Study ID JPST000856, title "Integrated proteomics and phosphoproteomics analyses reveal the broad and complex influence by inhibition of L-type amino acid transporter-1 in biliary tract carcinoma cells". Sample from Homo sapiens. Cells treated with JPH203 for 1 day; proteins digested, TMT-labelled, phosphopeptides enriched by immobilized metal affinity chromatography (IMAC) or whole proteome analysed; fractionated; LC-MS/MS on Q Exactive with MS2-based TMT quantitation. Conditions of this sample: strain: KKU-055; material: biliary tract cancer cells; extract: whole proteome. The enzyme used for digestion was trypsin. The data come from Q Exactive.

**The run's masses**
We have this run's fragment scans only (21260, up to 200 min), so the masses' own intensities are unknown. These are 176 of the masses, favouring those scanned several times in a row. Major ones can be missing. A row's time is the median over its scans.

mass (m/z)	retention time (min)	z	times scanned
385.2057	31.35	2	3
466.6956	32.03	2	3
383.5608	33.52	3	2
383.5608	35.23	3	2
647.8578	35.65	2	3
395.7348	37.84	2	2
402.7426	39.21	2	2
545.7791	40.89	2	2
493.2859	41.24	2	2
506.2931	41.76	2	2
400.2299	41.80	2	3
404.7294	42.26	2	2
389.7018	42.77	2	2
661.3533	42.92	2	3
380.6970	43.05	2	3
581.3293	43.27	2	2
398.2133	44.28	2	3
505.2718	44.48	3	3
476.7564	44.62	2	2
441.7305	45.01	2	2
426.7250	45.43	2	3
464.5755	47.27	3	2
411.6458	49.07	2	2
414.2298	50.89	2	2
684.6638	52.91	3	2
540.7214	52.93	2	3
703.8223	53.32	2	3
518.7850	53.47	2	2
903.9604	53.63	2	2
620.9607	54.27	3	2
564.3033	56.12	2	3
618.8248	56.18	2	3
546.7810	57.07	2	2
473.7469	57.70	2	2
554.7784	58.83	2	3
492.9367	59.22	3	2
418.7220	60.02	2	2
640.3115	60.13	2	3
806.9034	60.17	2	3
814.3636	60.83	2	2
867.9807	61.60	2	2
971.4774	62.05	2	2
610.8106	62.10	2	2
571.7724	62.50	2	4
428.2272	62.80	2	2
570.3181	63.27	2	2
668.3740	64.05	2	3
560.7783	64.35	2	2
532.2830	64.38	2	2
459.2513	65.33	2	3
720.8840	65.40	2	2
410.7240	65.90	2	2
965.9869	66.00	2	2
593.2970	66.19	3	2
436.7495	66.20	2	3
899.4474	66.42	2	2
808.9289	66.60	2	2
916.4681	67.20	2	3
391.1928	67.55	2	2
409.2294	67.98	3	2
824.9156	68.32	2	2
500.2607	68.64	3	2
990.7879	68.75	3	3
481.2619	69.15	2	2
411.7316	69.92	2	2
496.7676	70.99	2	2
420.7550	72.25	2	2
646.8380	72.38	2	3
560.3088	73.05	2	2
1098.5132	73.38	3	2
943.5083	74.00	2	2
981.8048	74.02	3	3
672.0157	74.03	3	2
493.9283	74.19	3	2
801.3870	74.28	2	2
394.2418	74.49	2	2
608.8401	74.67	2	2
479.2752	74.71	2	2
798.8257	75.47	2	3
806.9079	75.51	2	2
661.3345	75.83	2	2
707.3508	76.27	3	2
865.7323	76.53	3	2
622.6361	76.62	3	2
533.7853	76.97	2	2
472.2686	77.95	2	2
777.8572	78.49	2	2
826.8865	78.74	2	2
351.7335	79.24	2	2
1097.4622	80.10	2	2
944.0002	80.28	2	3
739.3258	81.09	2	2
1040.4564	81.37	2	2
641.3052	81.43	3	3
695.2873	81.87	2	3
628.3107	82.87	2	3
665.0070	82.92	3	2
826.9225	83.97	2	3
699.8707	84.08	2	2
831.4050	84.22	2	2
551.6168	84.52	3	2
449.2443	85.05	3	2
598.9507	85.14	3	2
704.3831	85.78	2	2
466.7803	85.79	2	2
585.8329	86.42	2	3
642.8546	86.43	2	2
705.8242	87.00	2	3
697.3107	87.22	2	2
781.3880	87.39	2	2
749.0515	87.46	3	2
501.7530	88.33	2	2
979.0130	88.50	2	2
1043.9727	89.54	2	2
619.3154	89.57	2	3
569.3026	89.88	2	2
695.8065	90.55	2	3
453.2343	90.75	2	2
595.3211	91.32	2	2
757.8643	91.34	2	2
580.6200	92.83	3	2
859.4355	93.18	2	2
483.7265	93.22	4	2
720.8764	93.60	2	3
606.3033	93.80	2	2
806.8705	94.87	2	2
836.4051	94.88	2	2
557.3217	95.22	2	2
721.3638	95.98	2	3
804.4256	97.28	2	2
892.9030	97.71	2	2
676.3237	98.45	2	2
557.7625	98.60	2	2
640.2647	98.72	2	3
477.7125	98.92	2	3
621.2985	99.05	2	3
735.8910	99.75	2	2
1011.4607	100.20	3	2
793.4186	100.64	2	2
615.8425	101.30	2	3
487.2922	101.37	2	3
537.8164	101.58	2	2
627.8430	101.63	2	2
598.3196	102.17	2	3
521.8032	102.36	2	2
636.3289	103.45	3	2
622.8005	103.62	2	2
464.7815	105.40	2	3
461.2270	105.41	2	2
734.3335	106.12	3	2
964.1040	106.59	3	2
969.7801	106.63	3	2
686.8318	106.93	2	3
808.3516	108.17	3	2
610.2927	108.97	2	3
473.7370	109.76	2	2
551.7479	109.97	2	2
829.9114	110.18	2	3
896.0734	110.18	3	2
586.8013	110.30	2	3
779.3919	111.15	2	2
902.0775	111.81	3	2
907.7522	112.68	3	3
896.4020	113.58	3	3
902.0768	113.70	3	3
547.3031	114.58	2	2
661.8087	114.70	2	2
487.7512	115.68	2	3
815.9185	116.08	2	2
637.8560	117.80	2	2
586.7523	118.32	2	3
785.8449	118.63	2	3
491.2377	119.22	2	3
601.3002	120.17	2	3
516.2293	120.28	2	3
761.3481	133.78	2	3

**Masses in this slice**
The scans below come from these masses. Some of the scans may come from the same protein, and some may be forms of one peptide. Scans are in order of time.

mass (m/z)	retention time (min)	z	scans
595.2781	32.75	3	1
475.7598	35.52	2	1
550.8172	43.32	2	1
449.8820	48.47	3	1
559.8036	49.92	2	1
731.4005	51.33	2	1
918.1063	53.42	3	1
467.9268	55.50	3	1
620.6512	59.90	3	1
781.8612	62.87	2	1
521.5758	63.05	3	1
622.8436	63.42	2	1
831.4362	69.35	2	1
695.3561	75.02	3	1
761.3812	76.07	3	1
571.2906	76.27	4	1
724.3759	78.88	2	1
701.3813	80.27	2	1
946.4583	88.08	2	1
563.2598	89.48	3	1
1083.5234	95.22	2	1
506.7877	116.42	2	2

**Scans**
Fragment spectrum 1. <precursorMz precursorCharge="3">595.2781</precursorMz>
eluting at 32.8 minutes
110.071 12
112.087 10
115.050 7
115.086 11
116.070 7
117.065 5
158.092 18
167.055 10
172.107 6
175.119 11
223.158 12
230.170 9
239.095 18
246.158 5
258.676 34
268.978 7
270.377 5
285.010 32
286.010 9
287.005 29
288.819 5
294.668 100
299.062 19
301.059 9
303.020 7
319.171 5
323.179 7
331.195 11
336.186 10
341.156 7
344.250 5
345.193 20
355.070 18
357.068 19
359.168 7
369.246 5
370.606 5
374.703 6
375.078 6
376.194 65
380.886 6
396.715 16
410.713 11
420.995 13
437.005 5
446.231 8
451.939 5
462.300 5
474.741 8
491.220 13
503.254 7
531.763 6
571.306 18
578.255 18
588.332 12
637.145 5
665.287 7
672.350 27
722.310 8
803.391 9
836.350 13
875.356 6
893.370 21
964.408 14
Identified fragments: 175.12 [y1 +R]; 319.17 [y3 +SG]; 376.19 [y4 +G]; 491.22 [y5 +D]; 578.26 [y6 +S]; 665.29 [y7 +S]; 722.31 [y8 +G]; 836.35 [y10 +GG]; 893.37 [y11 +G]; 964.41 [y12 +A]; 588.33 [b3 +[TMT6plex]-RSD]; 294.67 [b3(2+)]; 345.19 [b4(2+) +T]; 410.71 [b5(2+) +M]; 446.23 [b6(2+) +A]; 474.74 [b7(2+) +G]; 503.25 [b8(2+) +G]; 531.76 [b9(2+) +G]; 158.09 [y1-NH3]; 359.17 [y4-NH3]; 875.36 [y11-H2O]; 571.31 [b3-NH3]; 672.35 [b4-NH3]; 336.19 [b4-H2O(2+)]; 803.39 [b5-NH3]; 115.05 [internal GG]; 112.09 [immonium R-NH3]; 230.17 [tag ion]
What it could be:
  [TMT6plex]-RSDTMAGGGGSSDGSGR - 99%
Source protein: Telomeric repeat-binding factor 2 (TERF2, Q15554)

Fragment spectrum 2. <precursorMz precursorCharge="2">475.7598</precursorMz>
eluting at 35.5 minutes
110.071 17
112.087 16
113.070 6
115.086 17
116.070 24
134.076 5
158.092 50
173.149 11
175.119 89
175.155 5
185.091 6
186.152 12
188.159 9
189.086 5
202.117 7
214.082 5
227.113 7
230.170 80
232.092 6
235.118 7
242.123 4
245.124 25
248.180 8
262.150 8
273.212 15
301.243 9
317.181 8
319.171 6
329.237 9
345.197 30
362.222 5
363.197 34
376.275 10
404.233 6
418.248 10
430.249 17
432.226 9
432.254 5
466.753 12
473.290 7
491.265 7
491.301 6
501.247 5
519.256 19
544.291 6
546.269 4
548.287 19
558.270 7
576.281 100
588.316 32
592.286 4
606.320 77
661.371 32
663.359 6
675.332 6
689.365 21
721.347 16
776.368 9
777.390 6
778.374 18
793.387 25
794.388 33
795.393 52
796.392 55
Identified fragments: 175.12 [y1 +R]; 262.15 [y2 +S]; 432.25 [y4 +GI]; 606.32 [y6 +SS]; 345.20 [b1 +[TMT6plex]-D]; 432.23 [b2 +S]; 519.26 [b3 +S]; 576.28 [b4 +G]; 689.37 [b5 +I]; 158.09 [y1-NH3]; 245.12 [y2-NH3]; 501.25 [b3-H2O]; 558.27 [b4-H2O]; 404.23 [a2]; 491.27 [a3]; 548.29 [a4]; 661.37 [a5]; 466.75 [parent-H2O(2+)]; 214.08 [internal SSG-H2O]; 232.09 [internal SSG]; 112.09 [immonium R-NH3]; 230.17 [tag ion]
What it could be:
  [TMT6plex]-DSSGISR - 99%
Source protein: Rab proteins geranylgeranyltransferase component A 2 (CHML, P26374) (or a close relative)

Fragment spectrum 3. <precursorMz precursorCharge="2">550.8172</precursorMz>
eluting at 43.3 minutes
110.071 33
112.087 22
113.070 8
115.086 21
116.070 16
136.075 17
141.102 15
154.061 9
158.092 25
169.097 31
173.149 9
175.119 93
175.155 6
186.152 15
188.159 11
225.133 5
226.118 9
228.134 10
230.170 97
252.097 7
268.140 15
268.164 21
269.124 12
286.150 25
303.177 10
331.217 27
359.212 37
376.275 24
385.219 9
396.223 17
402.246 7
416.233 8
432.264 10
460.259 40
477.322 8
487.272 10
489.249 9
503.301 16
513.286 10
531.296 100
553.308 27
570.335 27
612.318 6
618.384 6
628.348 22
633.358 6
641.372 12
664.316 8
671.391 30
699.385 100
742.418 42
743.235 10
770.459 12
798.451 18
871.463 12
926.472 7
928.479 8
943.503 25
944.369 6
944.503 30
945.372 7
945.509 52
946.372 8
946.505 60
Identified fragments: 175.12 [y1 +R]; 303.18 [y2 +Q]; 402.25 [y3 +V]; 570.34 [y5 +PA]; 641.37 [y6 +A]; 742.42 [y7 +T]; 359.21 [b1 +[TMT6plex]-E]; 460.26 [b2 +T]; 531.30 [b3 +A]; 628.35 [b4 +P]; 699.39 [b5 +A]; 798.45 [b6 +V]; 158.09 [y1-NH3]; 286.15 [y2-NH3]; 385.22 [y3-NH3]; 553.31 [y5-NH3]; 513.29 [b3-H2O]; 331.22 [a1]; 432.26 [a2]; 503.30 [a3]; 671.39 [a5]; 770.46 [a6]; 141.10 [internal AP-CO]; 169.10 [internal AP]; 228.13 [internal VQ]; 268.16 [internal PAV]; 396.22 [internal PAVQ]; 112.09 [immonium R-NH3]; 230.17 [tag ion]
What it could be:
  [TMT6plex]-ETAPAVQR - 99%
Source protein: MYND-type zinc finger-containing chromatin reader ZMYND8 (ZMYND8, Q9ULU4)

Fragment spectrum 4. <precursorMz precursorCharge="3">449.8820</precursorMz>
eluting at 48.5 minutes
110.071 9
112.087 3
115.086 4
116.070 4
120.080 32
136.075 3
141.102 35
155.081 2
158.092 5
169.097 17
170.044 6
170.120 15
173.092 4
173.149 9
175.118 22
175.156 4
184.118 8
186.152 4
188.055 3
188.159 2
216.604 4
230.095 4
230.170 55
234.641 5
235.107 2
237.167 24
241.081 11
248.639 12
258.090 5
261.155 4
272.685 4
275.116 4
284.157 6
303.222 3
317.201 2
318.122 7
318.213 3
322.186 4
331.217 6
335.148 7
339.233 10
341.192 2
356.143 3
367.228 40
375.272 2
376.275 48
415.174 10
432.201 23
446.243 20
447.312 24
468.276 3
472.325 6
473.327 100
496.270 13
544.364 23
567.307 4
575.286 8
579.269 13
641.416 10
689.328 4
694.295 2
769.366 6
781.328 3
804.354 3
Identified fragments: 175.12 [y1 +R]; 335.15 [y2 +C[Carbamidomethyl]]; 432.20 [y3 +P]; 216.60 [y3(2+)]; 579.27 [y4 +F]; 694.30 [y5 +D]; 781.33 [y6 +S]; 367.23 [b1 +[TMT6plex]-H]; 184.12 [b1(2+)]; 496.27 [b2 +E]; 248.64 [b2(2+)]; 567.31 [b3 +A]; 284.16 [b3(2+)]; 769.37 [b5 +SD]; 158.09 [y1-NH3]; 318.12 [y2-NH3]; 415.17 [y3-NH3]; 339.23 [a1]; 468.28 [a2]; 110.07 [immonium H]; 112.09 [immonium R-NH3]; 120.08 [immonium F]; 230.17 [tag ion]
What it could be:
  [TMT6plex]-HEASDFPC[Carbamidomethyl]R - 99%
Source protein: Tyrosine-protein phosphatase non-receptor type 1 (PTPN1, P18031)

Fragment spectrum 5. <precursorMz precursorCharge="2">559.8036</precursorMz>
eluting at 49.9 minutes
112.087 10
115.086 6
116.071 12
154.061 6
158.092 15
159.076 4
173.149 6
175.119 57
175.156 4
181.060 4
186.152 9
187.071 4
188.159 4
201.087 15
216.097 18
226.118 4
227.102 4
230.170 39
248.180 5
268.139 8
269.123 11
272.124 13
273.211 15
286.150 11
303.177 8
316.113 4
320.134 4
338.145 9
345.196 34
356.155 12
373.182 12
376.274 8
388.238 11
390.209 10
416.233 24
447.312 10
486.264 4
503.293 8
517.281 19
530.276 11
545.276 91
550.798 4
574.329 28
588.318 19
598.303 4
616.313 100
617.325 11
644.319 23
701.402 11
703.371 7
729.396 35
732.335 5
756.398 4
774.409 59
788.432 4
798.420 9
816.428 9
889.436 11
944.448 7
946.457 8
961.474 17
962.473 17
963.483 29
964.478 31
Identified fragments: 175.12 [y1 +R]; 303.18 [y2 +Q]; 390.21 [y3 +S]; 503.29 [y4 +L]; 574.33 [y5 +A]; 703.37 [y6 +E]; 774.41 [y7 +A]; 345.20 [b1 +[TMT6plex]-D]; 416.23 [b2 +A]; 545.28 [b3 +E]; 616.31 [b4 +A]; 729.40 [b5 +L]; 816.43 [b6 +S]; 158.09 [y1-NH3]; 286.15 [y2-NH3]; 373.18 [y3-NH3]; 486.26 [y4-NH3]; 756.40 [y7-H2O]; 598.30 [b4-H2O]; 798.42 [b6-H2O]; 388.24 [a2]; 517.28 [a3]; 588.32 [a4]; 701.40 [a5]; 788.43 [a6]; 550.80 [parent-H2O(2+)]; 201.09 [internal AE]; 216.10 [internal SQ]; 272.12 [internal AEA]; 112.09 [immonium R-NH3]; 230.17 [tag ion]
What it could be:
  [TMT6plex]-DAEALSQR - 99%
Source protein: Myosin-10 (MYH10, P35580)

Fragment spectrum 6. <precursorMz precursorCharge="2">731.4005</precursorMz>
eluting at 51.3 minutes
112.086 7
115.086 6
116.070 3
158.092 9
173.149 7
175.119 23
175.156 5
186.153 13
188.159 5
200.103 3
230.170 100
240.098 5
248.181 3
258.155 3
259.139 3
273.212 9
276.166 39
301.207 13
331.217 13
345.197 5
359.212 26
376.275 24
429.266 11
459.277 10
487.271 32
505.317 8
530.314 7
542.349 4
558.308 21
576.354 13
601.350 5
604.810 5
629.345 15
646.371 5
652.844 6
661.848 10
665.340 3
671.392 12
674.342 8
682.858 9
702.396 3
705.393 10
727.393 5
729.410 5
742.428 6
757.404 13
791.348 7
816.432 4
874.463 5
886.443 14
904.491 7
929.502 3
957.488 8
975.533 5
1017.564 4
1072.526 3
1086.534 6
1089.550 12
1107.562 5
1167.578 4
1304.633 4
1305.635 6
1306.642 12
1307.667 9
Identified fragments: 376.28 [y1 +K[TMT6plex]]; 505.32 [y2 +E]; 576.35 [y3 +A]; 705.39 [y4 +E]; 904.49 [y6 +AQ]; 975.53 [y7 +A]; 359.21 [b1 +[TMT6plex]-E]; 487.27 [b2 +Q]; 558.31 [b3 +A]; 629.35 [b4 +A]; 757.40 [b5 +Q]; 886.44 [b6 +E]; 957.49 [b7 +A]; 1086.53 [b8 +E]; 816.43 [y5-NH3]; 331.22 [a1]; 459.28 [a2]; 530.31 [a3]; 601.35 [a4]; 729.41 [a5]; 230.17 [tag ion]
What it could be:
  [TMT6plex]-EQAAQEAEK[TMT6plex] - 99%
Source protein: Motor neuron and pancreas homeobox protein 1 (MNX1, P50219)

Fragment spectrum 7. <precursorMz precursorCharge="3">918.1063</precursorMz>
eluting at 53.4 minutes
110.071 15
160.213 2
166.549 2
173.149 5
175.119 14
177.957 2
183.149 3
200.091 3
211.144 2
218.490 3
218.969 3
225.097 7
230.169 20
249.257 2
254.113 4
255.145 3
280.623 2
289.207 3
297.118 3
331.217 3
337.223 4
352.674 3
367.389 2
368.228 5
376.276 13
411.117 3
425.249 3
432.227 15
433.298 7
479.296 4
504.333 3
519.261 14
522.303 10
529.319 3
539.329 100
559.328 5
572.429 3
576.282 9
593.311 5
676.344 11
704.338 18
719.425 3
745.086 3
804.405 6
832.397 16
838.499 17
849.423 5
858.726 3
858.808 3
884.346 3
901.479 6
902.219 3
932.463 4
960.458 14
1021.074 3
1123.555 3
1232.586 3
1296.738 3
Identified fragments: 175.12 [y1 +R]; 432.23 [y3 +QE]; 519.26 [y4 +S]; 576.28 [y5 +G]; 704.34 [y6 +Q]; 352.67 [y6(2+)]; 832.40 [y7 +Q]; 960.46 [y8 +Q]; 1232.59 [y20(2+)]; 110.07 [immonium H]
What it could be:
  [TMT6plex]-GHETTGHTY[Phospho]ERVLQQQGSQER picked at isotope +2 - 20%
  [TMT6plex]-GHETTGHT[Phospho]YERVLQQQGSQER picked at isotope +2 - 15%
  [TMT6plex]-GHET[Phospho]TGHTYERVLQQQGSQER picked at isotope +2 - 15%
  [TMT6plex]-GHETT[Phospho]GHTYERVLQQQGSQER picked at isotope +2 - 10%
  another sequence or form - 40%
Positional isomers that this scan does not fully resolve.
Source protein: Uncharacterized protein C11orf52 (C11orf52, Q96A22), if the peptide is right

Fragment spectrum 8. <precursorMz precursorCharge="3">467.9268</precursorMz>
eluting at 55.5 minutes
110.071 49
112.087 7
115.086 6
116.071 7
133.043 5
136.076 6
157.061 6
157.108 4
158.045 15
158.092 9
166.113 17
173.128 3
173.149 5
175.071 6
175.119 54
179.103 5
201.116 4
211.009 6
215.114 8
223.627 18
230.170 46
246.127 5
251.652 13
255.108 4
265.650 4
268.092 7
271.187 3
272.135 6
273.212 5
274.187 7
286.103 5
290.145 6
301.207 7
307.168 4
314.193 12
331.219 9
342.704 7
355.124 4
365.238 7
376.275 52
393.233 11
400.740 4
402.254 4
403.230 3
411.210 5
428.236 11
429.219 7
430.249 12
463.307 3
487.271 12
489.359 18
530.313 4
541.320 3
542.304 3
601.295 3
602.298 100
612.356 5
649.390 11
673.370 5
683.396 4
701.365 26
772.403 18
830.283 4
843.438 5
Identified fragments: 175.12 [y1 +R]; 331.22 [y2 +R]; 166.11 [y2(2+)]; 223.63 [y3(2+) +N[Deamidated]]; 400.74 [y7(2+)]; 301.21 [b1 +[TMT6plex]-A]; 430.25 [b2 +E]; 487.27 [b3 +G]; 602.30 [b4 +D]; 701.37 [b5 +V]; 772.40 [b6 +A]; 843.44 [b7 +A]; 157.11 [y1-H2O]; 158.09 [y1-NH3]; 314.19 [y2-NH3]; 428.24 [y3-H2O]; 429.22 [y3-NH3]; 215.11 [y3-NH3(2+)]; 541.32 [y4-H2O]; 542.30 [y4-NH3]; 273.21 [a1]; 402.25 [a2]; 673.37 [a5]; 272.14 [internal N[Deamidated]R]; 112.09 [immonium R-NH3]; 230.17 [tag ion]
What it could be:
  [TMT6plex]-AEGDVAALN[Deamidated]RR - 99%
Source protein: Tropomyosin alpha-4 chain (TPM4, P67936)

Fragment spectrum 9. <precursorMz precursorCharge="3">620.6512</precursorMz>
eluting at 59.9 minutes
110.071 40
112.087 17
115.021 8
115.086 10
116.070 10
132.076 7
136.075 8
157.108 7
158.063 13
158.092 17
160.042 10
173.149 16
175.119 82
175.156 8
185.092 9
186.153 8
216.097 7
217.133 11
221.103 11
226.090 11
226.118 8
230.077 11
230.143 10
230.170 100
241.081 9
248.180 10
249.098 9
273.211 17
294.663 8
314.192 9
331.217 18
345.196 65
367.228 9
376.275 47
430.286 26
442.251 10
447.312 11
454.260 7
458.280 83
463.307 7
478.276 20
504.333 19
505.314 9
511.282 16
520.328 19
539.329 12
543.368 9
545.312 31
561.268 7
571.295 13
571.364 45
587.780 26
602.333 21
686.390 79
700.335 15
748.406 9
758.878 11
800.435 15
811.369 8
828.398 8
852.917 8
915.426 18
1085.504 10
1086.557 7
Identified fragments: 175.12 [y1 +R]; 331.22 [y2 +R]; 230.14 [y3(2+) +Q]; 294.66 [y4(2+) +E]; 587.78 [y9(2+)]; 345.20 [b1 +[TMT6plex]-D]; 458.28 [b2 +L]; 571.36 [b3 +L]; 686.39 [b4 +D]; 800.44 [b5 +N]; 157.11 [y1-H2O]; 158.09 [y1-NH3]; 314.19 [y2-NH3]; 442.25 [y3-NH3]; 571.30 [y4-NH3]; 700.34 [y5-NH3]; 828.40 [y6-NH3]; 915.43 [y7-NH3]; 430.29 [a2]; 543.37 [a3]; 216.10 [internal QS]; 230.08 [internal DN]; 112.09 [immonium R-NH3]; 230.17 [tag ion]
What it could be:
  [TMT6plex]-DLLDNQSQEEQRR - 99%
Source protein: Eukaryotic translation initiation factor 4 gamma 3 (EIF4G3, O43432)

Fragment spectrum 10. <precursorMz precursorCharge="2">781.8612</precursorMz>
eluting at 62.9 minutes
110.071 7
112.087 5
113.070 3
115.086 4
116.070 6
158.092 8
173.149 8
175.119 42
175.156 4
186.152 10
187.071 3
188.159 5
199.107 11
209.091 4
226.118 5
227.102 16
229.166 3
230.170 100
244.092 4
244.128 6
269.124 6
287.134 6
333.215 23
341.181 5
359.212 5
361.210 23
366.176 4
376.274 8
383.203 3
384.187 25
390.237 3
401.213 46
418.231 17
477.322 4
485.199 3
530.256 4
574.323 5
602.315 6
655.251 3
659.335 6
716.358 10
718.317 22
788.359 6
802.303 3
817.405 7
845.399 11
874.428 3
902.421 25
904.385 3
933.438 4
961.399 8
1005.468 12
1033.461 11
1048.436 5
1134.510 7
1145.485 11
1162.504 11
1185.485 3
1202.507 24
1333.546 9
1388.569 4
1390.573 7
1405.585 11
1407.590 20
Identified fragments: 175.12 [y1 +R]; 401.21 [y3 +PE]; 530.26 [y4 +E]; 718.32 [y6 +GM]; 904.39 [y8 +GE]; 961.40 [y9 +G]; 1048.44 [y10 +S]; 1145.49 [y11 +P]; 1202.51 [y12 +G]; 361.21 [b1 +[TMT6plex]-M]; 418.23 [b2 +G]; 602.32 [b4 +PS]; 659.34 [b5 +G]; 716.36 [b6 +G]; 845.40 [b7 +E]; 902.42 [b8 +G]; 1033.46 [b9 +M]; 1162.50 [b10 +E]; 158.09 [y1-NH3]; 287.13 [y2-NH3]; 383.20 [y3-H2O]; 384.19 [y3-NH3]; 1185.49 [y12-NH3]; 333.22 [a1]; 390.24 [a2]; 574.32 [a4]; 817.41 [a7]; 874.43 [a8]; 1005.47 [a9]; 1134.51 [a10]; 187.07 [internal GE]; 199.11 [internal EP-CO]; 209.09 [internal EP-H2O]; 227.10 [internal EP]; 244.09 [internal GGE]; 485.20 [internal PSGGEG]; 112.09 [immonium R-NH3]; 230.17 [tag ion]
What it could be:
  [TMT6plex]-MGPSGGEGMEPER - 99%
Source protein: LIM and SH3 domain protein 1 (LASP1, Q14847)

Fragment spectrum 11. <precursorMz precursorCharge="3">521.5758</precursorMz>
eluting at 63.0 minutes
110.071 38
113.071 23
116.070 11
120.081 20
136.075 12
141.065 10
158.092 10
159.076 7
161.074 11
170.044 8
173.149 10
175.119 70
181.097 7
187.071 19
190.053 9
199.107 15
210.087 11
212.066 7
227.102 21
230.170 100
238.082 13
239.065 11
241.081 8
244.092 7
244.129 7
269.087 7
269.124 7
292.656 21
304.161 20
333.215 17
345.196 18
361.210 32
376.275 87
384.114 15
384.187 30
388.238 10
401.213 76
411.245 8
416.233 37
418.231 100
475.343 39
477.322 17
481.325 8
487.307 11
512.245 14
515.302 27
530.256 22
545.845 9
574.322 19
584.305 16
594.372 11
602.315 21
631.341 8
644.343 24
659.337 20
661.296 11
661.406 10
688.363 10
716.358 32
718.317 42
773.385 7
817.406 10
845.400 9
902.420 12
Same neutral mass as scan 10, at another charge and at about the same time. Recurring here: scan 10's b5, b6, b7, b8, y1, y3, y4 and y6.
Identified fragments: 175.12 [y1 +R]; 304.16 [y2 +E]; 401.21 [y3 +P]; 530.26 [y4 +E]; 661.30 [y5 +M]; 718.32 [y6 +G]; 361.21 [b1 +[TMT6plex]-M]; 418.23 [b2 +G]; 602.32 [b4 +PS]; 659.34 [b5 +G]; 716.36 [b6 +G]; 845.40 [b7 +E]; 902.42 [b8 +G]; 158.09 [y1-NH3]; 384.19 [y3-NH3]; 512.25 [y4-H2O]; 584.31 [b4-H2O]; 333.22 [a1]; 574.32 [a4]; 631.34 [a5]; 688.36 [a6]; 817.41 [a7]; 159.08 [internal GE-CO]; 187.07 [internal GE]; 199.11 [internal EP-CO]; 227.10 [internal EP]; 244.09 [internal GGE]; 230.17 [tag ion]
What it could be:
  [TMT6plex]-MGPSGGEGMEPER - 99%
Source protein: LIM and SH3 domain protein 1 (LASP1, Q14847)

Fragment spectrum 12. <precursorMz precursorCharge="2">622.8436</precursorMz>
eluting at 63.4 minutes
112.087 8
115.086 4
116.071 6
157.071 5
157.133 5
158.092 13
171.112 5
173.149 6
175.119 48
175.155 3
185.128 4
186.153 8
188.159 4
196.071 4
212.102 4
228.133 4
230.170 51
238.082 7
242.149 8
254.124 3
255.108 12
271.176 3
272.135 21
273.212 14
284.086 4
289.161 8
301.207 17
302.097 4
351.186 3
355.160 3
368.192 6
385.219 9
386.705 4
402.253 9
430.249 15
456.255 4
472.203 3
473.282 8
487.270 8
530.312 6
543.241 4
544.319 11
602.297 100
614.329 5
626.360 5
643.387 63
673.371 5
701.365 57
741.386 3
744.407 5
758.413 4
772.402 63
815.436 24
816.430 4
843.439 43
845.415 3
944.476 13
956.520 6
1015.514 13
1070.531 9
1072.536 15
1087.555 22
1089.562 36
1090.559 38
Against scan 8, this peptide measures about 157.09 Da lighter. Shared peaks include that scan's b1, b2, b3, b4, b5, b6, b7 and y1.
Identified fragments: 175.12 [y1 +R]; 289.16 [y2 +N]; 473.28 [y4 +AL]; 544.32 [y5 +A]; 643.39 [y6 +V]; 758.41 [y7 +D]; 815.44 [y8 +G]; 944.48 [y9 +E]; 301.21 [b1 +[TMT6plex]-A]; 430.25 [b2 +E]; 487.27 [b3 +G]; 602.30 [b4 +D]; 701.37 [b5 +V]; 772.40 [b6 +A]; 843.44 [b7 +A]; 956.52 [b8 +L]; 158.09 [y1-NH3]; 272.14 [y2-NH3]; 385.22 [y3-NH3]; 456.26 [y4-NH3]; 626.36 [y6-NH3]; 741.39 [y7-NH3]; 273.21 [a1]; 673.37 [a5]; 744.41 [a6]; 614.33 [parent-NH3(2+)]; 157.13 [internal AL-CO]; 171.11 [internal VA]; 185.13 [internal AL]; 228.13 [internal LN]; 242.15 [internal VAA]; 284.09 [internal EGD-H2O]; 302.10 [internal EGD]; 112.09 [immonium R-NH3]; 230.17 [tag ion]
What it could be:
  [TMT6plex]-AEGDVAALNR - 99%
Source protein: Tropomyosin alpha-4 chain (TPM4, P67936)

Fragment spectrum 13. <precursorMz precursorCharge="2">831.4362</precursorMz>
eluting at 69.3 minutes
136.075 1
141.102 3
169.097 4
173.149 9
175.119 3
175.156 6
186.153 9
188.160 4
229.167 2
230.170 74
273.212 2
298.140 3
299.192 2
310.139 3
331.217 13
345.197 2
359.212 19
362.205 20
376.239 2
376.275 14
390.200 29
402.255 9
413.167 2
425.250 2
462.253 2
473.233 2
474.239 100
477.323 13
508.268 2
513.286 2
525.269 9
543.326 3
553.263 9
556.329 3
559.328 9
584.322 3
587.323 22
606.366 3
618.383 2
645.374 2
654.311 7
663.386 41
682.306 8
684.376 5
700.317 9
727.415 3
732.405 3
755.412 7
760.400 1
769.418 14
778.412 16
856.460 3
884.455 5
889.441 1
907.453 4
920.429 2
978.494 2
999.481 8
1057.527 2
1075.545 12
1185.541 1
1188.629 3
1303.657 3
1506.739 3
Identified fragments: 175.12 [y1 +R]; 543.33 [y5]; 769.42 [y7 +PE]; 884.46 [y8 +D]; 1303.66 [y13]; 359.21 [b1 +[TMT6plex]-E]; 513.29 [b3 +PG]; 584.32 [b4 +A]; 425.25 [y4-NH3]; 331.22 [a1]; 556.33 [a4]; 230.17 [tag ion]
What it could be:
  [TMT6plex]-EPGAPPDPETPAVR - 90%
Source protein: Rho guanine nucleotide exchange factor 10 (ARHGEF10, O15013)

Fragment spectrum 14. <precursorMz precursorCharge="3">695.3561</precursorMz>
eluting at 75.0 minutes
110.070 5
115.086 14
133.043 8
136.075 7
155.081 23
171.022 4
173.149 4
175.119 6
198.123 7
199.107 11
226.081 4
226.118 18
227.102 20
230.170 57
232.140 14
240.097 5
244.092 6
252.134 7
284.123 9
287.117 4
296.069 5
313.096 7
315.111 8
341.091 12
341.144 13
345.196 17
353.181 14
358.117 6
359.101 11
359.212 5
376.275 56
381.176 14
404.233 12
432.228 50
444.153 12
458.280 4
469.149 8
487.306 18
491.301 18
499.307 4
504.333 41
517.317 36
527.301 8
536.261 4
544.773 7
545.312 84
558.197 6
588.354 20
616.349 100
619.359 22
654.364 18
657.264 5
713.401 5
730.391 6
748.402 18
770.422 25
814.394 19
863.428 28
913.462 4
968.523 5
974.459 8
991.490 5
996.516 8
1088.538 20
Identified fragments: 376.28 [y1 +K[TMT6plex]]; 504.33 [y2 +Q]; 619.36 [y3 +D]; 748.40 [y4 +E]; 863.43 [y5 +D]; 991.49 [y6 +Q]; 1088.54 [y7 +P]; 544.77 [y7(2+)]; 345.20 [b1 +[TMT6plex]-D]; 432.23 [b2 +S]; 545.31 [b3 +L]; 616.35 [b4 +A]; 713.40 [b5 +P]; 770.42 [b6 +G]; 996.52 [b8 +PE]; 487.31 [y2-NH3]; 730.39 [y4-H2O]; 974.46 [y6-NH3]; 536.26 [y7-NH3(2+)]; 527.30 [b3-H2O]; 404.23 [a2]; 517.32 [a3]; 588.35 [a4]; 968.52 [a8]; 155.08 [internal PG]; 198.12 [internal PQ-CO]; 199.11 [internal PE-CO]; 226.12 [internal PQ]; 227.10 [internal PE]; 244.09 [internal QD]; 252.13 [internal PGP]; 284.12 [internal GPE]; 341.14 [internal PQD]; 381.18 [internal PGPE]; 230.17 [tag ion]
What it could be:
  [TMT6plex]-DSLAPGPEPQDEDQK[TMT6plex] - 99%
Source protein: Rho guanine nucleotide exchange factor 10 (ARHGEF10, O15013)

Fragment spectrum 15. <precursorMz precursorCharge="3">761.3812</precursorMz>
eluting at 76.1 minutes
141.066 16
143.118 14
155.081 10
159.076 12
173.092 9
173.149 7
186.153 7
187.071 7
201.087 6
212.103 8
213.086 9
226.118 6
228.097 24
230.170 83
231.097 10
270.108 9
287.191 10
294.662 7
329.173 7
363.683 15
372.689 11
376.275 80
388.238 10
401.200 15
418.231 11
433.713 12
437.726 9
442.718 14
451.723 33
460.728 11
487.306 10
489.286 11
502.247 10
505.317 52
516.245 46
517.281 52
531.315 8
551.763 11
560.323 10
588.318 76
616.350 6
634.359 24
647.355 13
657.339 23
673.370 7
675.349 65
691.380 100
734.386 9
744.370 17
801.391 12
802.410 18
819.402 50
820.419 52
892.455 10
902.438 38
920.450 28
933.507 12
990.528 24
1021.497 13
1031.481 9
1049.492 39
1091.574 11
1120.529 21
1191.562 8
Identified fragments: 376.28 [y1 +K[TMT6plex]]; 505.32 [y2 +E]; 634.36 [y3 +E]; 691.38 [y4 +G]; 820.42 [y5 +E]; 933.51 [y6 +L]; 990.53 [y7 +G]; 1091.57 [y8 +T]; 287.19 [b1 +[TMT6plex]-G]; 388.24 [b2 +T]; 517.28 [b3 +E]; 588.32 [b4 +A]; 675.35 [b5 +S]; 819.40 [b7 +SG]; 920.45 [b8 +T]; 1049.49 [b9 +E]; 1120.53 [b10 +A]; 1191.56 [b11 +A]; 487.31 [y2-H2O]; 616.35 [y3-H2O]; 673.37 [y4-H2O]; 802.41 [y5-H2O]; 657.34 [b5-H2O]; 744.37 [b6-H2O]; 801.39 [b7-H2O]; 902.44 [b8-H2O]; 1031.48 [b9-H2O]; 489.29 [a3]; 560.32 [a4]; 647.36 [a5]; 892.46 [a8]; 1021.50 [a9]; 141.07 [internal AS-H2O]; 155.08 [internal AT-H2O]; 159.08 [internal AS]; 173.09 [internal AT]; 187.07 [internal EG]; 201.09 [internal EA]; 213.09 [internal TE-H2O]; 231.10 [internal TE]; 401.20 [internal TGLE]; 230.17 [tag ion]
What it could be:
  [TMT6plex]-GTEASSGTEAATGLEGEEK[TMT6plex] - 99%
Source protein: pre-rRNA 2'-O-ribose RNA methyltransferase FTSJ3 (FTSJ3, Q8IY81)

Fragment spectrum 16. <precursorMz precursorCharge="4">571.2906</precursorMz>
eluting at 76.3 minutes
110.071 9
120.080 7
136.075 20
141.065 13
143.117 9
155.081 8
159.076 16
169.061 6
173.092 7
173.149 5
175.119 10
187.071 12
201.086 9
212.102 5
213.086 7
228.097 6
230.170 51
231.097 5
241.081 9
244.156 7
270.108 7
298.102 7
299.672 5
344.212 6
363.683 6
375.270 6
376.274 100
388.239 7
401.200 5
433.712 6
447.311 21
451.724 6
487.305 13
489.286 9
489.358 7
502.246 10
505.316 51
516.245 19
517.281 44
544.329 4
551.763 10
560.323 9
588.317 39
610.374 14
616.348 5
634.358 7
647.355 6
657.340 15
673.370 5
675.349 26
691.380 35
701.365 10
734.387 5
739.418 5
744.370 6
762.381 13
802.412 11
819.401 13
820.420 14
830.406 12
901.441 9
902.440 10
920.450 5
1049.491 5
The same neutral mass as scan 15, at another charge and at about the same time. The peaks in common include that scan's b7, b8, b9, y1, y2, y3, y4 and y5.
Identified fragments: 376.27 [y1 +K[TMT6plex]]; 505.32 [y2 +E]; 634.36 [y3 +E]; 691.38 [y4 +G]; 820.42 [y5 +E]; 388.24 [b2 +[TMT6plex]-GT]; 517.28 [b3 +E]; 588.32 [b4 +A]; 675.35 [b5 +S]; 762.38 [b6 +S]; 819.40 [b7 +G]; 920.45 [b8 +T]; 1049.49 [b9 +E]; 487.31 [y2-H2O]; 244.16 [y2-H2O(2+)]; 616.35 [y3-H2O]; 673.37 [y4-H2O]; 802.41 [y5-H2O]; 657.34 [b5-H2O]; 744.37 [b6-H2O]; 902.44 [b8-H2O]; 489.29 [a3]; 560.32 [a4]; 647.36 [a5]; 734.39 [a6]; 141.07 [internal AS-H2O]; 155.08 [internal AT-H2O]; 159.08 [internal AS]; 169.06 [internal EG-H2O]; 173.09 [internal AT]; 187.07 [internal EG]; 201.09 [internal EA]; 213.09 [internal TE-H2O]; 231.10 [internal TE]; 401.20 [internal TGLE]; 230.17 [tag ion]
What it could be:
  [TMT6plex]-GTEASSGTEAATGLEGEEK[TMT6plex] - 99%
Source protein: pre-rRNA 2'-O-ribose RNA methyltransferase FTSJ3 (FTSJ3, Q8IY81)

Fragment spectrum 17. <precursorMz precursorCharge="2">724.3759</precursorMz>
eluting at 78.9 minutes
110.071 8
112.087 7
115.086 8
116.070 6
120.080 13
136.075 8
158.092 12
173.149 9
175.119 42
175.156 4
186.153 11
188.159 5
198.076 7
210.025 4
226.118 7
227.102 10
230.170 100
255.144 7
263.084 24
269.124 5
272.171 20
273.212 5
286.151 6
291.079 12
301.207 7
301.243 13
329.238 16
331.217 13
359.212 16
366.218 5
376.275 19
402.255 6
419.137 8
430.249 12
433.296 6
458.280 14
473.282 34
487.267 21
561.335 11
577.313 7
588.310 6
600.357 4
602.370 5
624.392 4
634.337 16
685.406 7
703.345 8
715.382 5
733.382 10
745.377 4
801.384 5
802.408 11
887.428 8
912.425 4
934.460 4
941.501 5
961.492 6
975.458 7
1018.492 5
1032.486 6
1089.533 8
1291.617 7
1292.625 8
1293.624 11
Identified fragments: 175.12 [y1 +R]; 473.28 [y4 +GLQ]; 588.31 [y5 +D]; 1018.49 [y9]; 1089.53 [y10 +A]; 359.21 [b1 +[TMT6plex]-E]; 430.25 [b2 +A]; 577.31 [b3 +F]; 634.34 [b4 +G]; 975.46 [b7 +PED]; 1032.49 [b8 +G]; 158.09 [y1-NH3]; 286.15 [y2-NH3]; 331.22 [a1]; 402.26 [a2]; 112.09 [immonium R-NH3]; 120.08 [immonium F]; 230.17 [tag ion]
What it could be:
  [TMT6plex]-EAFGPEDGLQR - 99%
Source protein: Endonuclease 8-like 2 (NEIL2, Q969S2)

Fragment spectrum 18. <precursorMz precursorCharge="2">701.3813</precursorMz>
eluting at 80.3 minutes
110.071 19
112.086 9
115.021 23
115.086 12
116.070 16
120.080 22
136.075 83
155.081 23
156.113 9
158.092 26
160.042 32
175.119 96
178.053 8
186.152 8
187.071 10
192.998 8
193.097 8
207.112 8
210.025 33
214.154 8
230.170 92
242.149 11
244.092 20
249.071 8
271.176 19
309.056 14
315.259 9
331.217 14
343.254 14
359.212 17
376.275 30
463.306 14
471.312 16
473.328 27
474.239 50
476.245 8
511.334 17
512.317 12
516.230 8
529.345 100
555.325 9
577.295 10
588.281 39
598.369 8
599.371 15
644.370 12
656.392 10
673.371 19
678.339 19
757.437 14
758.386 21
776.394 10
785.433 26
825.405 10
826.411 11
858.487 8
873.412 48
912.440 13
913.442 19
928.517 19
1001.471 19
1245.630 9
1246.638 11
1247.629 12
Identified fragments: 175.12 [y1 +R]; 529.35 [y4 +QLL]; 644.37 [y5 +N[Deamidated]]; 928.52 [y8 +NIG]; 359.21 [b1 +[TMT6plex]-E]; 474.24 [b2 +D]; 588.28 [b3 +N]; 758.39 [b5 +IG]; 873.41 [b6 +N[Deamidated]]; 1001.47 [b7 +Q]; 158.09 [y1-NH3]; 271.18 [y2-NH3]; 511.33 [y4-H2O]; 512.32 [y4-NH3]; 331.22 [a1]; 112.09 [immonium R-NH3]; 230.17 [tag ion]
What it could be:
  [TMT6plex]-EDNIGN[Deamidated]QLLR - 99%
Source protein: NF-kappa-B-repressing factor (NKRF, O15226)

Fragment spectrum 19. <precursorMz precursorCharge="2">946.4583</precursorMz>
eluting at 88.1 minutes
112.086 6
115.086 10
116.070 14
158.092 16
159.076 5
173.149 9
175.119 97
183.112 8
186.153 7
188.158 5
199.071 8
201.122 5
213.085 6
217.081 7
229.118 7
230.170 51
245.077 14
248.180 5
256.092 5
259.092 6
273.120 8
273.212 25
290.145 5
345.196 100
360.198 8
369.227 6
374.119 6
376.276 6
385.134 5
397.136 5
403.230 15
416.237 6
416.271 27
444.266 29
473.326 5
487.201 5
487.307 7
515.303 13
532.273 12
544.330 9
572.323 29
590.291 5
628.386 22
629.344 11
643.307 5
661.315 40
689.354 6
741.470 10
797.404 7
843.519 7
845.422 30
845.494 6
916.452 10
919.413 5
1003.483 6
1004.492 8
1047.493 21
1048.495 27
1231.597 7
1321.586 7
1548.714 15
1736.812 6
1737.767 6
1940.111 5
Identified fragments: 175.12 [y1 +R]; 290.15 [y2 +D]; 403.23 [y3 +L]; 532.27 [y4 +E]; 661.32 [y5 +E]; 1047.49 [y9]; 345.20 [b1 +[TMT6plex]-D]; 444.27 [b2 +V]; 572.32 [b3 +Q]; 629.34 [b4 +G]; 845.42 [b6 +TD]; 916.45 [b7 +A]; 1003.48 [b8 +S]; 1231.60 [b10 +LD]; 158.09 [y1-NH3]; 273.12 [y2-NH3]; 643.31 [y5-H2O]; 416.27 [a2]; 544.33 [a3]; 159.08 [internal GT]; 183.11 [internal SL-H2O]; 199.07 [internal TD-H2O]; 201.12 [internal SL]; 217.08 [internal TD]; 229.12 [internal LD]; 245.08 [internal DE]; 259.09 [internal EE]; 374.12 [internal DEE]; 487.20 [internal LDEE]; 112.09 [immonium R-NH3]; 230.17 [tag ion]; 1004.49 [b8 M+1]; 1048.50 [y9 M+1]
What it could be:
  [TMT6plex]-DVQGTDASLDEELDR - 99%
Source protein: Stomatin-like protein 2, mitochondrial (STOML2, Q9UJZ1)

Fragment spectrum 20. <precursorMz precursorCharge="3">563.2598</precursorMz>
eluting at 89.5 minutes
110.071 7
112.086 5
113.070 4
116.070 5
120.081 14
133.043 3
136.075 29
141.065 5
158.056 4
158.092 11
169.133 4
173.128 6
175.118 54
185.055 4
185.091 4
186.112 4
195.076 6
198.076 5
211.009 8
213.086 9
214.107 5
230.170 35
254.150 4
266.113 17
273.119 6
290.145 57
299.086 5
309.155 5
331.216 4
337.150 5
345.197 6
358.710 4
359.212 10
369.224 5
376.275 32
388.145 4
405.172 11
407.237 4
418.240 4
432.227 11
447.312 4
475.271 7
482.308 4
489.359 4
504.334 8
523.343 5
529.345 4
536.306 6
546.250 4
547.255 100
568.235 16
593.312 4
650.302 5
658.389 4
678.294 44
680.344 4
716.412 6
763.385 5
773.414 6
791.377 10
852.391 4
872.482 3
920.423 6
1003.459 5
Identified fragments: 175.12 [y1 +R]; 290.15 [y2 +D]; 405.17 [y3 +N[Deamidated]]; 568.24 [y4 +Y]; 432.23 [b2 +[TMT6plex]-SD]; 547.26 [b3 +D]; 678.29 [b4 +M]; 791.38 [b5 +I]; 920.42 [b6 +E]; 158.09 [y1-NH3]; 273.12 [y2-NH3]; 388.15 [y3-NH3]; 1003.46 [b7-H2O]; 650.30 [a4]; 763.39 [a5]; 112.09 [immonium R-NH3]; 136.08 [immonium Y]; 230.17 [tag ion]
What it could be:
  [TMT6plex]-SDDMIETVYN[Deamidated]DR - 99%
Source protein: Rho guanine nucleotide exchange factor 10 (ARHGEF10, O15013)

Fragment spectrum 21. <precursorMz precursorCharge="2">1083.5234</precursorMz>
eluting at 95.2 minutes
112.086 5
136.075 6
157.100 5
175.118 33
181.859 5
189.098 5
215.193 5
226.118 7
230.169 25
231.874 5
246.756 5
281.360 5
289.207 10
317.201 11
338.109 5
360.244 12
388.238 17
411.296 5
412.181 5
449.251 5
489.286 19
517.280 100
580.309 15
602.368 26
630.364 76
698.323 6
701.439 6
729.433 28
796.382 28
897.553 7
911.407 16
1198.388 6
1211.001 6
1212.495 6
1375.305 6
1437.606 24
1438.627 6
Identified fragments: 175.12 [y1 +R]; 580.31 [y4 +YLE]; 796.38 [y6 +SE]; 911.41 [y7 +D]; 1212.50 [y10 +GED]; 1437.61 [y12 +PQ]; 317.20 [b1 +[TMT6plex]-S]; 388.24 [b2 +A]; 517.28 [b3 +E]; 630.36 [b4 +L]; 729.43 [b5 +V]; 289.21 [a1]; 360.24 [a2]; 489.29 [a3]; 602.37 [a4]; 701.44 [a5]; 226.12 [internal PQ]; 412.18 [internal PQGE]; 112.09 [immonium R-NH3]; 136.08 [immonium Y]; 230.17 [tag ion]
What it could be:
  [TMT6plex]-SAELVPQGEDDSEYLER - 99%
Source protein: Endonuclease 8-like 2 (NEIL2, Q969S2)

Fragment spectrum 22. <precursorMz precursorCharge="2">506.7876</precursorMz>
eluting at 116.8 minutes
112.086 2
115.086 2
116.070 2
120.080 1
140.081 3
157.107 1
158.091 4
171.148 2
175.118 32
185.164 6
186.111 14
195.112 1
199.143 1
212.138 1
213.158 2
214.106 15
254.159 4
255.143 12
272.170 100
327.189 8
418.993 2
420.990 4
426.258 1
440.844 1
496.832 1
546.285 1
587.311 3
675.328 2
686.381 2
Identified fragments: no ion series assigned
What it could be: not identified

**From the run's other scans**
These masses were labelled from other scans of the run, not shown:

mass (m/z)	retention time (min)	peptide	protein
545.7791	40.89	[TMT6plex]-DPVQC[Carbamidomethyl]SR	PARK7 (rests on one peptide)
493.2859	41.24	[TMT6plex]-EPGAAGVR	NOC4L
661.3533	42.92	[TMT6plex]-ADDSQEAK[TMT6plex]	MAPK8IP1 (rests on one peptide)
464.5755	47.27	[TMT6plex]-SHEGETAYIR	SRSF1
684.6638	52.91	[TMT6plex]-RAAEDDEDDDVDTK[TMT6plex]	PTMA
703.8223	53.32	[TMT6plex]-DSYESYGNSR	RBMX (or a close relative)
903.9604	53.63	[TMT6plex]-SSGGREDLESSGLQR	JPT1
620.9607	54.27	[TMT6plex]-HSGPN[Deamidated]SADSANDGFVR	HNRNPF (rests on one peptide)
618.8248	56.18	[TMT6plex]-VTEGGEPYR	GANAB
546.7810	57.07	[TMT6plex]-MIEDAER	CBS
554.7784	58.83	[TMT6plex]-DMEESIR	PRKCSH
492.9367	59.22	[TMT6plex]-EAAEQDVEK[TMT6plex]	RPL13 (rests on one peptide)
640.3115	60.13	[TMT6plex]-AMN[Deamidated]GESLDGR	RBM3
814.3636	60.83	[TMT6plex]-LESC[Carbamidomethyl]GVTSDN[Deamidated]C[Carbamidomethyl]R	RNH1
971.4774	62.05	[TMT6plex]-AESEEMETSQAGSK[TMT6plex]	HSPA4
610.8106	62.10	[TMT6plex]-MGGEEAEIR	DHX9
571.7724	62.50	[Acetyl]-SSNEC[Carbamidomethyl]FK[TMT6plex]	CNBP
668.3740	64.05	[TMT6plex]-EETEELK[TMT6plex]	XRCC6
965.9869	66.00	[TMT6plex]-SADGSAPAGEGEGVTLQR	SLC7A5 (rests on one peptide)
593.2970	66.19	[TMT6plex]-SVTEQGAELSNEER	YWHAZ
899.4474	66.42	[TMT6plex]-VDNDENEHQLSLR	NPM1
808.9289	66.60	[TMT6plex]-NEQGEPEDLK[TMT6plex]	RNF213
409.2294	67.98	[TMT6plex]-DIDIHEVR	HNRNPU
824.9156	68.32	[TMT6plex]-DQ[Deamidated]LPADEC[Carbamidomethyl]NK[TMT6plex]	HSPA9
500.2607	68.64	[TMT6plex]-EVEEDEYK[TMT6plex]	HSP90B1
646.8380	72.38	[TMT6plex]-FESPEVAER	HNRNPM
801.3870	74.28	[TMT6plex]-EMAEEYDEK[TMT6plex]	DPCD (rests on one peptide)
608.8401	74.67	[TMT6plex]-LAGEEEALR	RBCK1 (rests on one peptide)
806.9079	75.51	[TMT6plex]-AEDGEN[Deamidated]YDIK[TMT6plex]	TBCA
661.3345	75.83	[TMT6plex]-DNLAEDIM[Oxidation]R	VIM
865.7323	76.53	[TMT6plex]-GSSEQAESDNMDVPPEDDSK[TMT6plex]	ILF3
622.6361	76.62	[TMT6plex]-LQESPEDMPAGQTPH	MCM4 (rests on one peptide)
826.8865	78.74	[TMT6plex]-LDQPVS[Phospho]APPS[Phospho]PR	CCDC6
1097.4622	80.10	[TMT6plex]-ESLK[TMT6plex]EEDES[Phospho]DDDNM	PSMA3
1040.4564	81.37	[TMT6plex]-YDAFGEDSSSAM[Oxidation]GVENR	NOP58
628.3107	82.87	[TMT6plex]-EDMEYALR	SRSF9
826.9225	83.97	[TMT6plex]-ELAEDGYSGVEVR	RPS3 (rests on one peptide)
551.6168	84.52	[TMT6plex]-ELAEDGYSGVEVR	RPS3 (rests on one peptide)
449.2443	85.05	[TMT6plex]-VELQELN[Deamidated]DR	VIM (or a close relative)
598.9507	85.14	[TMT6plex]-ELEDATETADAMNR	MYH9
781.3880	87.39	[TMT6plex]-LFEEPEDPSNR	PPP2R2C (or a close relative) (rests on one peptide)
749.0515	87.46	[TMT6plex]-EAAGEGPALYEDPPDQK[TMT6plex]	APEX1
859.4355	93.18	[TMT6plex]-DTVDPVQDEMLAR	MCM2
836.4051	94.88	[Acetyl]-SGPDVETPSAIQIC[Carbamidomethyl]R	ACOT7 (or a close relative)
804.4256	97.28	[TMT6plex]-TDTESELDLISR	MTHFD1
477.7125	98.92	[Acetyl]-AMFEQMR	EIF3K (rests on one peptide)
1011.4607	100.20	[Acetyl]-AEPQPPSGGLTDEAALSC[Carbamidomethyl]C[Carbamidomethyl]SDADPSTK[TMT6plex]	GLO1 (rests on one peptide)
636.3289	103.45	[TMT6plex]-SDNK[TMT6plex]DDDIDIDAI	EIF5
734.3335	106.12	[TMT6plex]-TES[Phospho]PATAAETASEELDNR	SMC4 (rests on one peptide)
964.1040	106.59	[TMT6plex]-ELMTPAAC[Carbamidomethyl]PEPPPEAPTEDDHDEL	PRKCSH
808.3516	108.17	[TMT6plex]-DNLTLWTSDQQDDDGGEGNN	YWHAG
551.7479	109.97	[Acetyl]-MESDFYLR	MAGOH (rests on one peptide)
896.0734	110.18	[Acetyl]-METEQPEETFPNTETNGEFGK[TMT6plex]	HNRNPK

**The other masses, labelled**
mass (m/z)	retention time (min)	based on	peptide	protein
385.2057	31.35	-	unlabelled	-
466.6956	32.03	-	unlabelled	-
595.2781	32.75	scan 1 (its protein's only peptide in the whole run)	[TMT6plex]-RSDTMAGGGGSSDGSGR	TERF2 (rests on one peptide)
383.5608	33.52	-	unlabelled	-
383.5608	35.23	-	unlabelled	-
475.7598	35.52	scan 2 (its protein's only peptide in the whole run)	[TMT6plex]-DSSGISR	CHML (or a close relative) (rests on one peptide)
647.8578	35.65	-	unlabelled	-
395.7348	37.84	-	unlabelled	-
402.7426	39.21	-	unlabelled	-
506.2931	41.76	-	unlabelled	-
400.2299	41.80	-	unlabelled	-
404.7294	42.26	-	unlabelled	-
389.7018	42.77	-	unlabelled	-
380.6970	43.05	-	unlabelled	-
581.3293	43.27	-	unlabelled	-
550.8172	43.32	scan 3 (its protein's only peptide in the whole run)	[TMT6plex]-ETAPAVQR	ZMYND8 (rests on one peptide)
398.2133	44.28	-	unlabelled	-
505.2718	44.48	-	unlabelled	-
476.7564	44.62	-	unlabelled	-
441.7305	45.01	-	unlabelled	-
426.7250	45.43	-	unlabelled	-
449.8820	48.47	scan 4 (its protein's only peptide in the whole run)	[TMT6plex]-HEASDFPC[Carbamidomethyl]R	PTPN1 (rests on one peptide)
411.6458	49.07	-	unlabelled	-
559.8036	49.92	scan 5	[TMT6plex]-DAEALSQR	MYH10
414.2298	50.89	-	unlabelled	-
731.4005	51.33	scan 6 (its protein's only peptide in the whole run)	[TMT6plex]-EQAAQEAEK[TMT6plex]	MNX1 (rests on one peptide)
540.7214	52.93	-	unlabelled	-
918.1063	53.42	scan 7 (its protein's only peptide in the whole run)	[TMT6plex]-GHETTGHTY[Phospho]ERVLQQQGSQER picked at isotope +2 (only a guess)	C11orf52, if the peptide is right (rests on one peptide)
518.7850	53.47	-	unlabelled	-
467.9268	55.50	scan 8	[TMT6plex]-AEGDVAALN[Deamidated]RR	TPM4
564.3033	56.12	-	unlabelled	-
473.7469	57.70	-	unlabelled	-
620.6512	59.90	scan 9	[TMT6plex]-DLLDNQSQEEQRR	EIF4G3
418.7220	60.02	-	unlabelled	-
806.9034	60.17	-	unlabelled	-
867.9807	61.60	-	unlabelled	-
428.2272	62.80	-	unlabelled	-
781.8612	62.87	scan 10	[TMT6plex]-MGPSGGEGMEPER	LASP1
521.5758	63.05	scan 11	[TMT6plex]-MGPSGGEGMEPER	LASP1
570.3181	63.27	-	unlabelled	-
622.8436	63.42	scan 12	[TMT6plex]-AEGDVAALNR	TPM4
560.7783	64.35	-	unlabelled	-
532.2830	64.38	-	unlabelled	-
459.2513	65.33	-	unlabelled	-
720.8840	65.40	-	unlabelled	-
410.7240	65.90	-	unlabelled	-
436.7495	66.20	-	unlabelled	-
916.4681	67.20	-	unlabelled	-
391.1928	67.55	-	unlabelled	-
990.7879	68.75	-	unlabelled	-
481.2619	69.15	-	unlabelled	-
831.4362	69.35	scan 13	[TMT6plex]-EPGAPPDPETPAVR	ARHGEF10
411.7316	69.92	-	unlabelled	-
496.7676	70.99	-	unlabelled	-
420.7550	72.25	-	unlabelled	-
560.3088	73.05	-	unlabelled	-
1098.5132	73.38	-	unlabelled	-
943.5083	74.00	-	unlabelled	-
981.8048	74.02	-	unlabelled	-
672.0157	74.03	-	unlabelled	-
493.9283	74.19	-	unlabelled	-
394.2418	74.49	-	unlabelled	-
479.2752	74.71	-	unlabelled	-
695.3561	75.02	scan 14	[TMT6plex]-DSLAPGPEPQDEDQK[TMT6plex]	ARHGEF10
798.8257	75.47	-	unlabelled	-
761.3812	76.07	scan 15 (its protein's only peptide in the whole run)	[TMT6plex]-GTEASSGTEAATGLEGEEK[TMT6plex]	FTSJ3 (rests on one peptide)
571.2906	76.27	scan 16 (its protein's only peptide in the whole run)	[TMT6plex]-GTEASSGTEAATGLEGEEK[TMT6plex]	FTSJ3 (rests on one peptide)
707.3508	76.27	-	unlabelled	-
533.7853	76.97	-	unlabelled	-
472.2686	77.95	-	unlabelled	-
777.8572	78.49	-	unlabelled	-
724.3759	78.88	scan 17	[TMT6plex]-EAFGPEDGLQR	NEIL2
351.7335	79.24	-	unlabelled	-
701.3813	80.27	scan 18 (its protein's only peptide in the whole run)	[TMT6plex]-EDNIGN[Deamidated]QLLR	NKRF (rests on one peptide)
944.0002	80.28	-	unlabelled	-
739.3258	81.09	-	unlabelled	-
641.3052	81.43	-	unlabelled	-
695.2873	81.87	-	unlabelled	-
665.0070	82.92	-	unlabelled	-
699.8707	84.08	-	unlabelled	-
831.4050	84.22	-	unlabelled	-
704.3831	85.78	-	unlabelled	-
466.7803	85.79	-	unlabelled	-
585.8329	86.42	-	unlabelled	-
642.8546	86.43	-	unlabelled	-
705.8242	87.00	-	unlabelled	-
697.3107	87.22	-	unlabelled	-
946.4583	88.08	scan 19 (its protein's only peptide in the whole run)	[TMT6plex]-DVQGTDASLDEELDR	STOML2 (rests on one peptide)
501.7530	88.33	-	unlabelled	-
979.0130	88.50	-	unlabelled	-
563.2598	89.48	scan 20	[TMT6plex]-SDDMIETVYN[Deamidated]DR	ARHGEF10
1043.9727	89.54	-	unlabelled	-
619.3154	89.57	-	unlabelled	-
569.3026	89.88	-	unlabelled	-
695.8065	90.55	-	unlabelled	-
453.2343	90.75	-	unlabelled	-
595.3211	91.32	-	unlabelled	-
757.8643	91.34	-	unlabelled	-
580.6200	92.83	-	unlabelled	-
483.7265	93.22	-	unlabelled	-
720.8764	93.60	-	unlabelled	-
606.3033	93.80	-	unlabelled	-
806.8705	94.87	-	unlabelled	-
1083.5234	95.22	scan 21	[TMT6plex]-SAELVPQGEDDSEYLER	NEIL2
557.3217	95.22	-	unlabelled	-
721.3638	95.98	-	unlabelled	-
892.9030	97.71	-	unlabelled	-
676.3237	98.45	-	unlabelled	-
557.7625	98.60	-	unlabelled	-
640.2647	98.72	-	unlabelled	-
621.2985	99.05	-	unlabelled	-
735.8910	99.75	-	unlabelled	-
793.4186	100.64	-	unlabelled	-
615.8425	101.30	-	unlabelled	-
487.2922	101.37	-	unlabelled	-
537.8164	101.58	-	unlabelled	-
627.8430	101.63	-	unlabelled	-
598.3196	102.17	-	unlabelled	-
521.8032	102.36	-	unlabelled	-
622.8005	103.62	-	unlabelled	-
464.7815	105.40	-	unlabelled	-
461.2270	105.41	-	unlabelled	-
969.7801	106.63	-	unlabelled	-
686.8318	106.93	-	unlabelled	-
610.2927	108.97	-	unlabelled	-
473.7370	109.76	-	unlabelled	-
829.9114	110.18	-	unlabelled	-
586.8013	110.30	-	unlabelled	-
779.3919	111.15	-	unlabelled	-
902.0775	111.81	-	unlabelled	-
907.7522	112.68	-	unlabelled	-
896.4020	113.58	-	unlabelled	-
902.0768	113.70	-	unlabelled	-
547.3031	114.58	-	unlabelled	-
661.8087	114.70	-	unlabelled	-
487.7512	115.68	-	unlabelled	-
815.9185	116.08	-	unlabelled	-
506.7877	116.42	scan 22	unlabelled	-
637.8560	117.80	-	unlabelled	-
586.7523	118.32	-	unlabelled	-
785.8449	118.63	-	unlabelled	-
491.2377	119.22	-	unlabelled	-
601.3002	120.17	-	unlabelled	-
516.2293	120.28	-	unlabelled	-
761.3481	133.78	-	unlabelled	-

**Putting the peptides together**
- Scans 8 and 12: 2 peptides of Tropomyosin alpha-4 chain (TPM4, P67936). These scans cover residues 45-55 of its 248 residues.
- Scans 13, 14 and 20: 3 peptides of Rho guanine nucleotide exchange factor 10 (ARHGEF10, O15013). These scans cover residues 644-655, 971-984 and 1231-1245 of its 1369 residues.
- Scans 17 and 21: 2 peptides of Endonuclease 8-like 2 (NEIL2, Q969S2). These scans cover residues 104-120 and 300-310 of its 332 residues.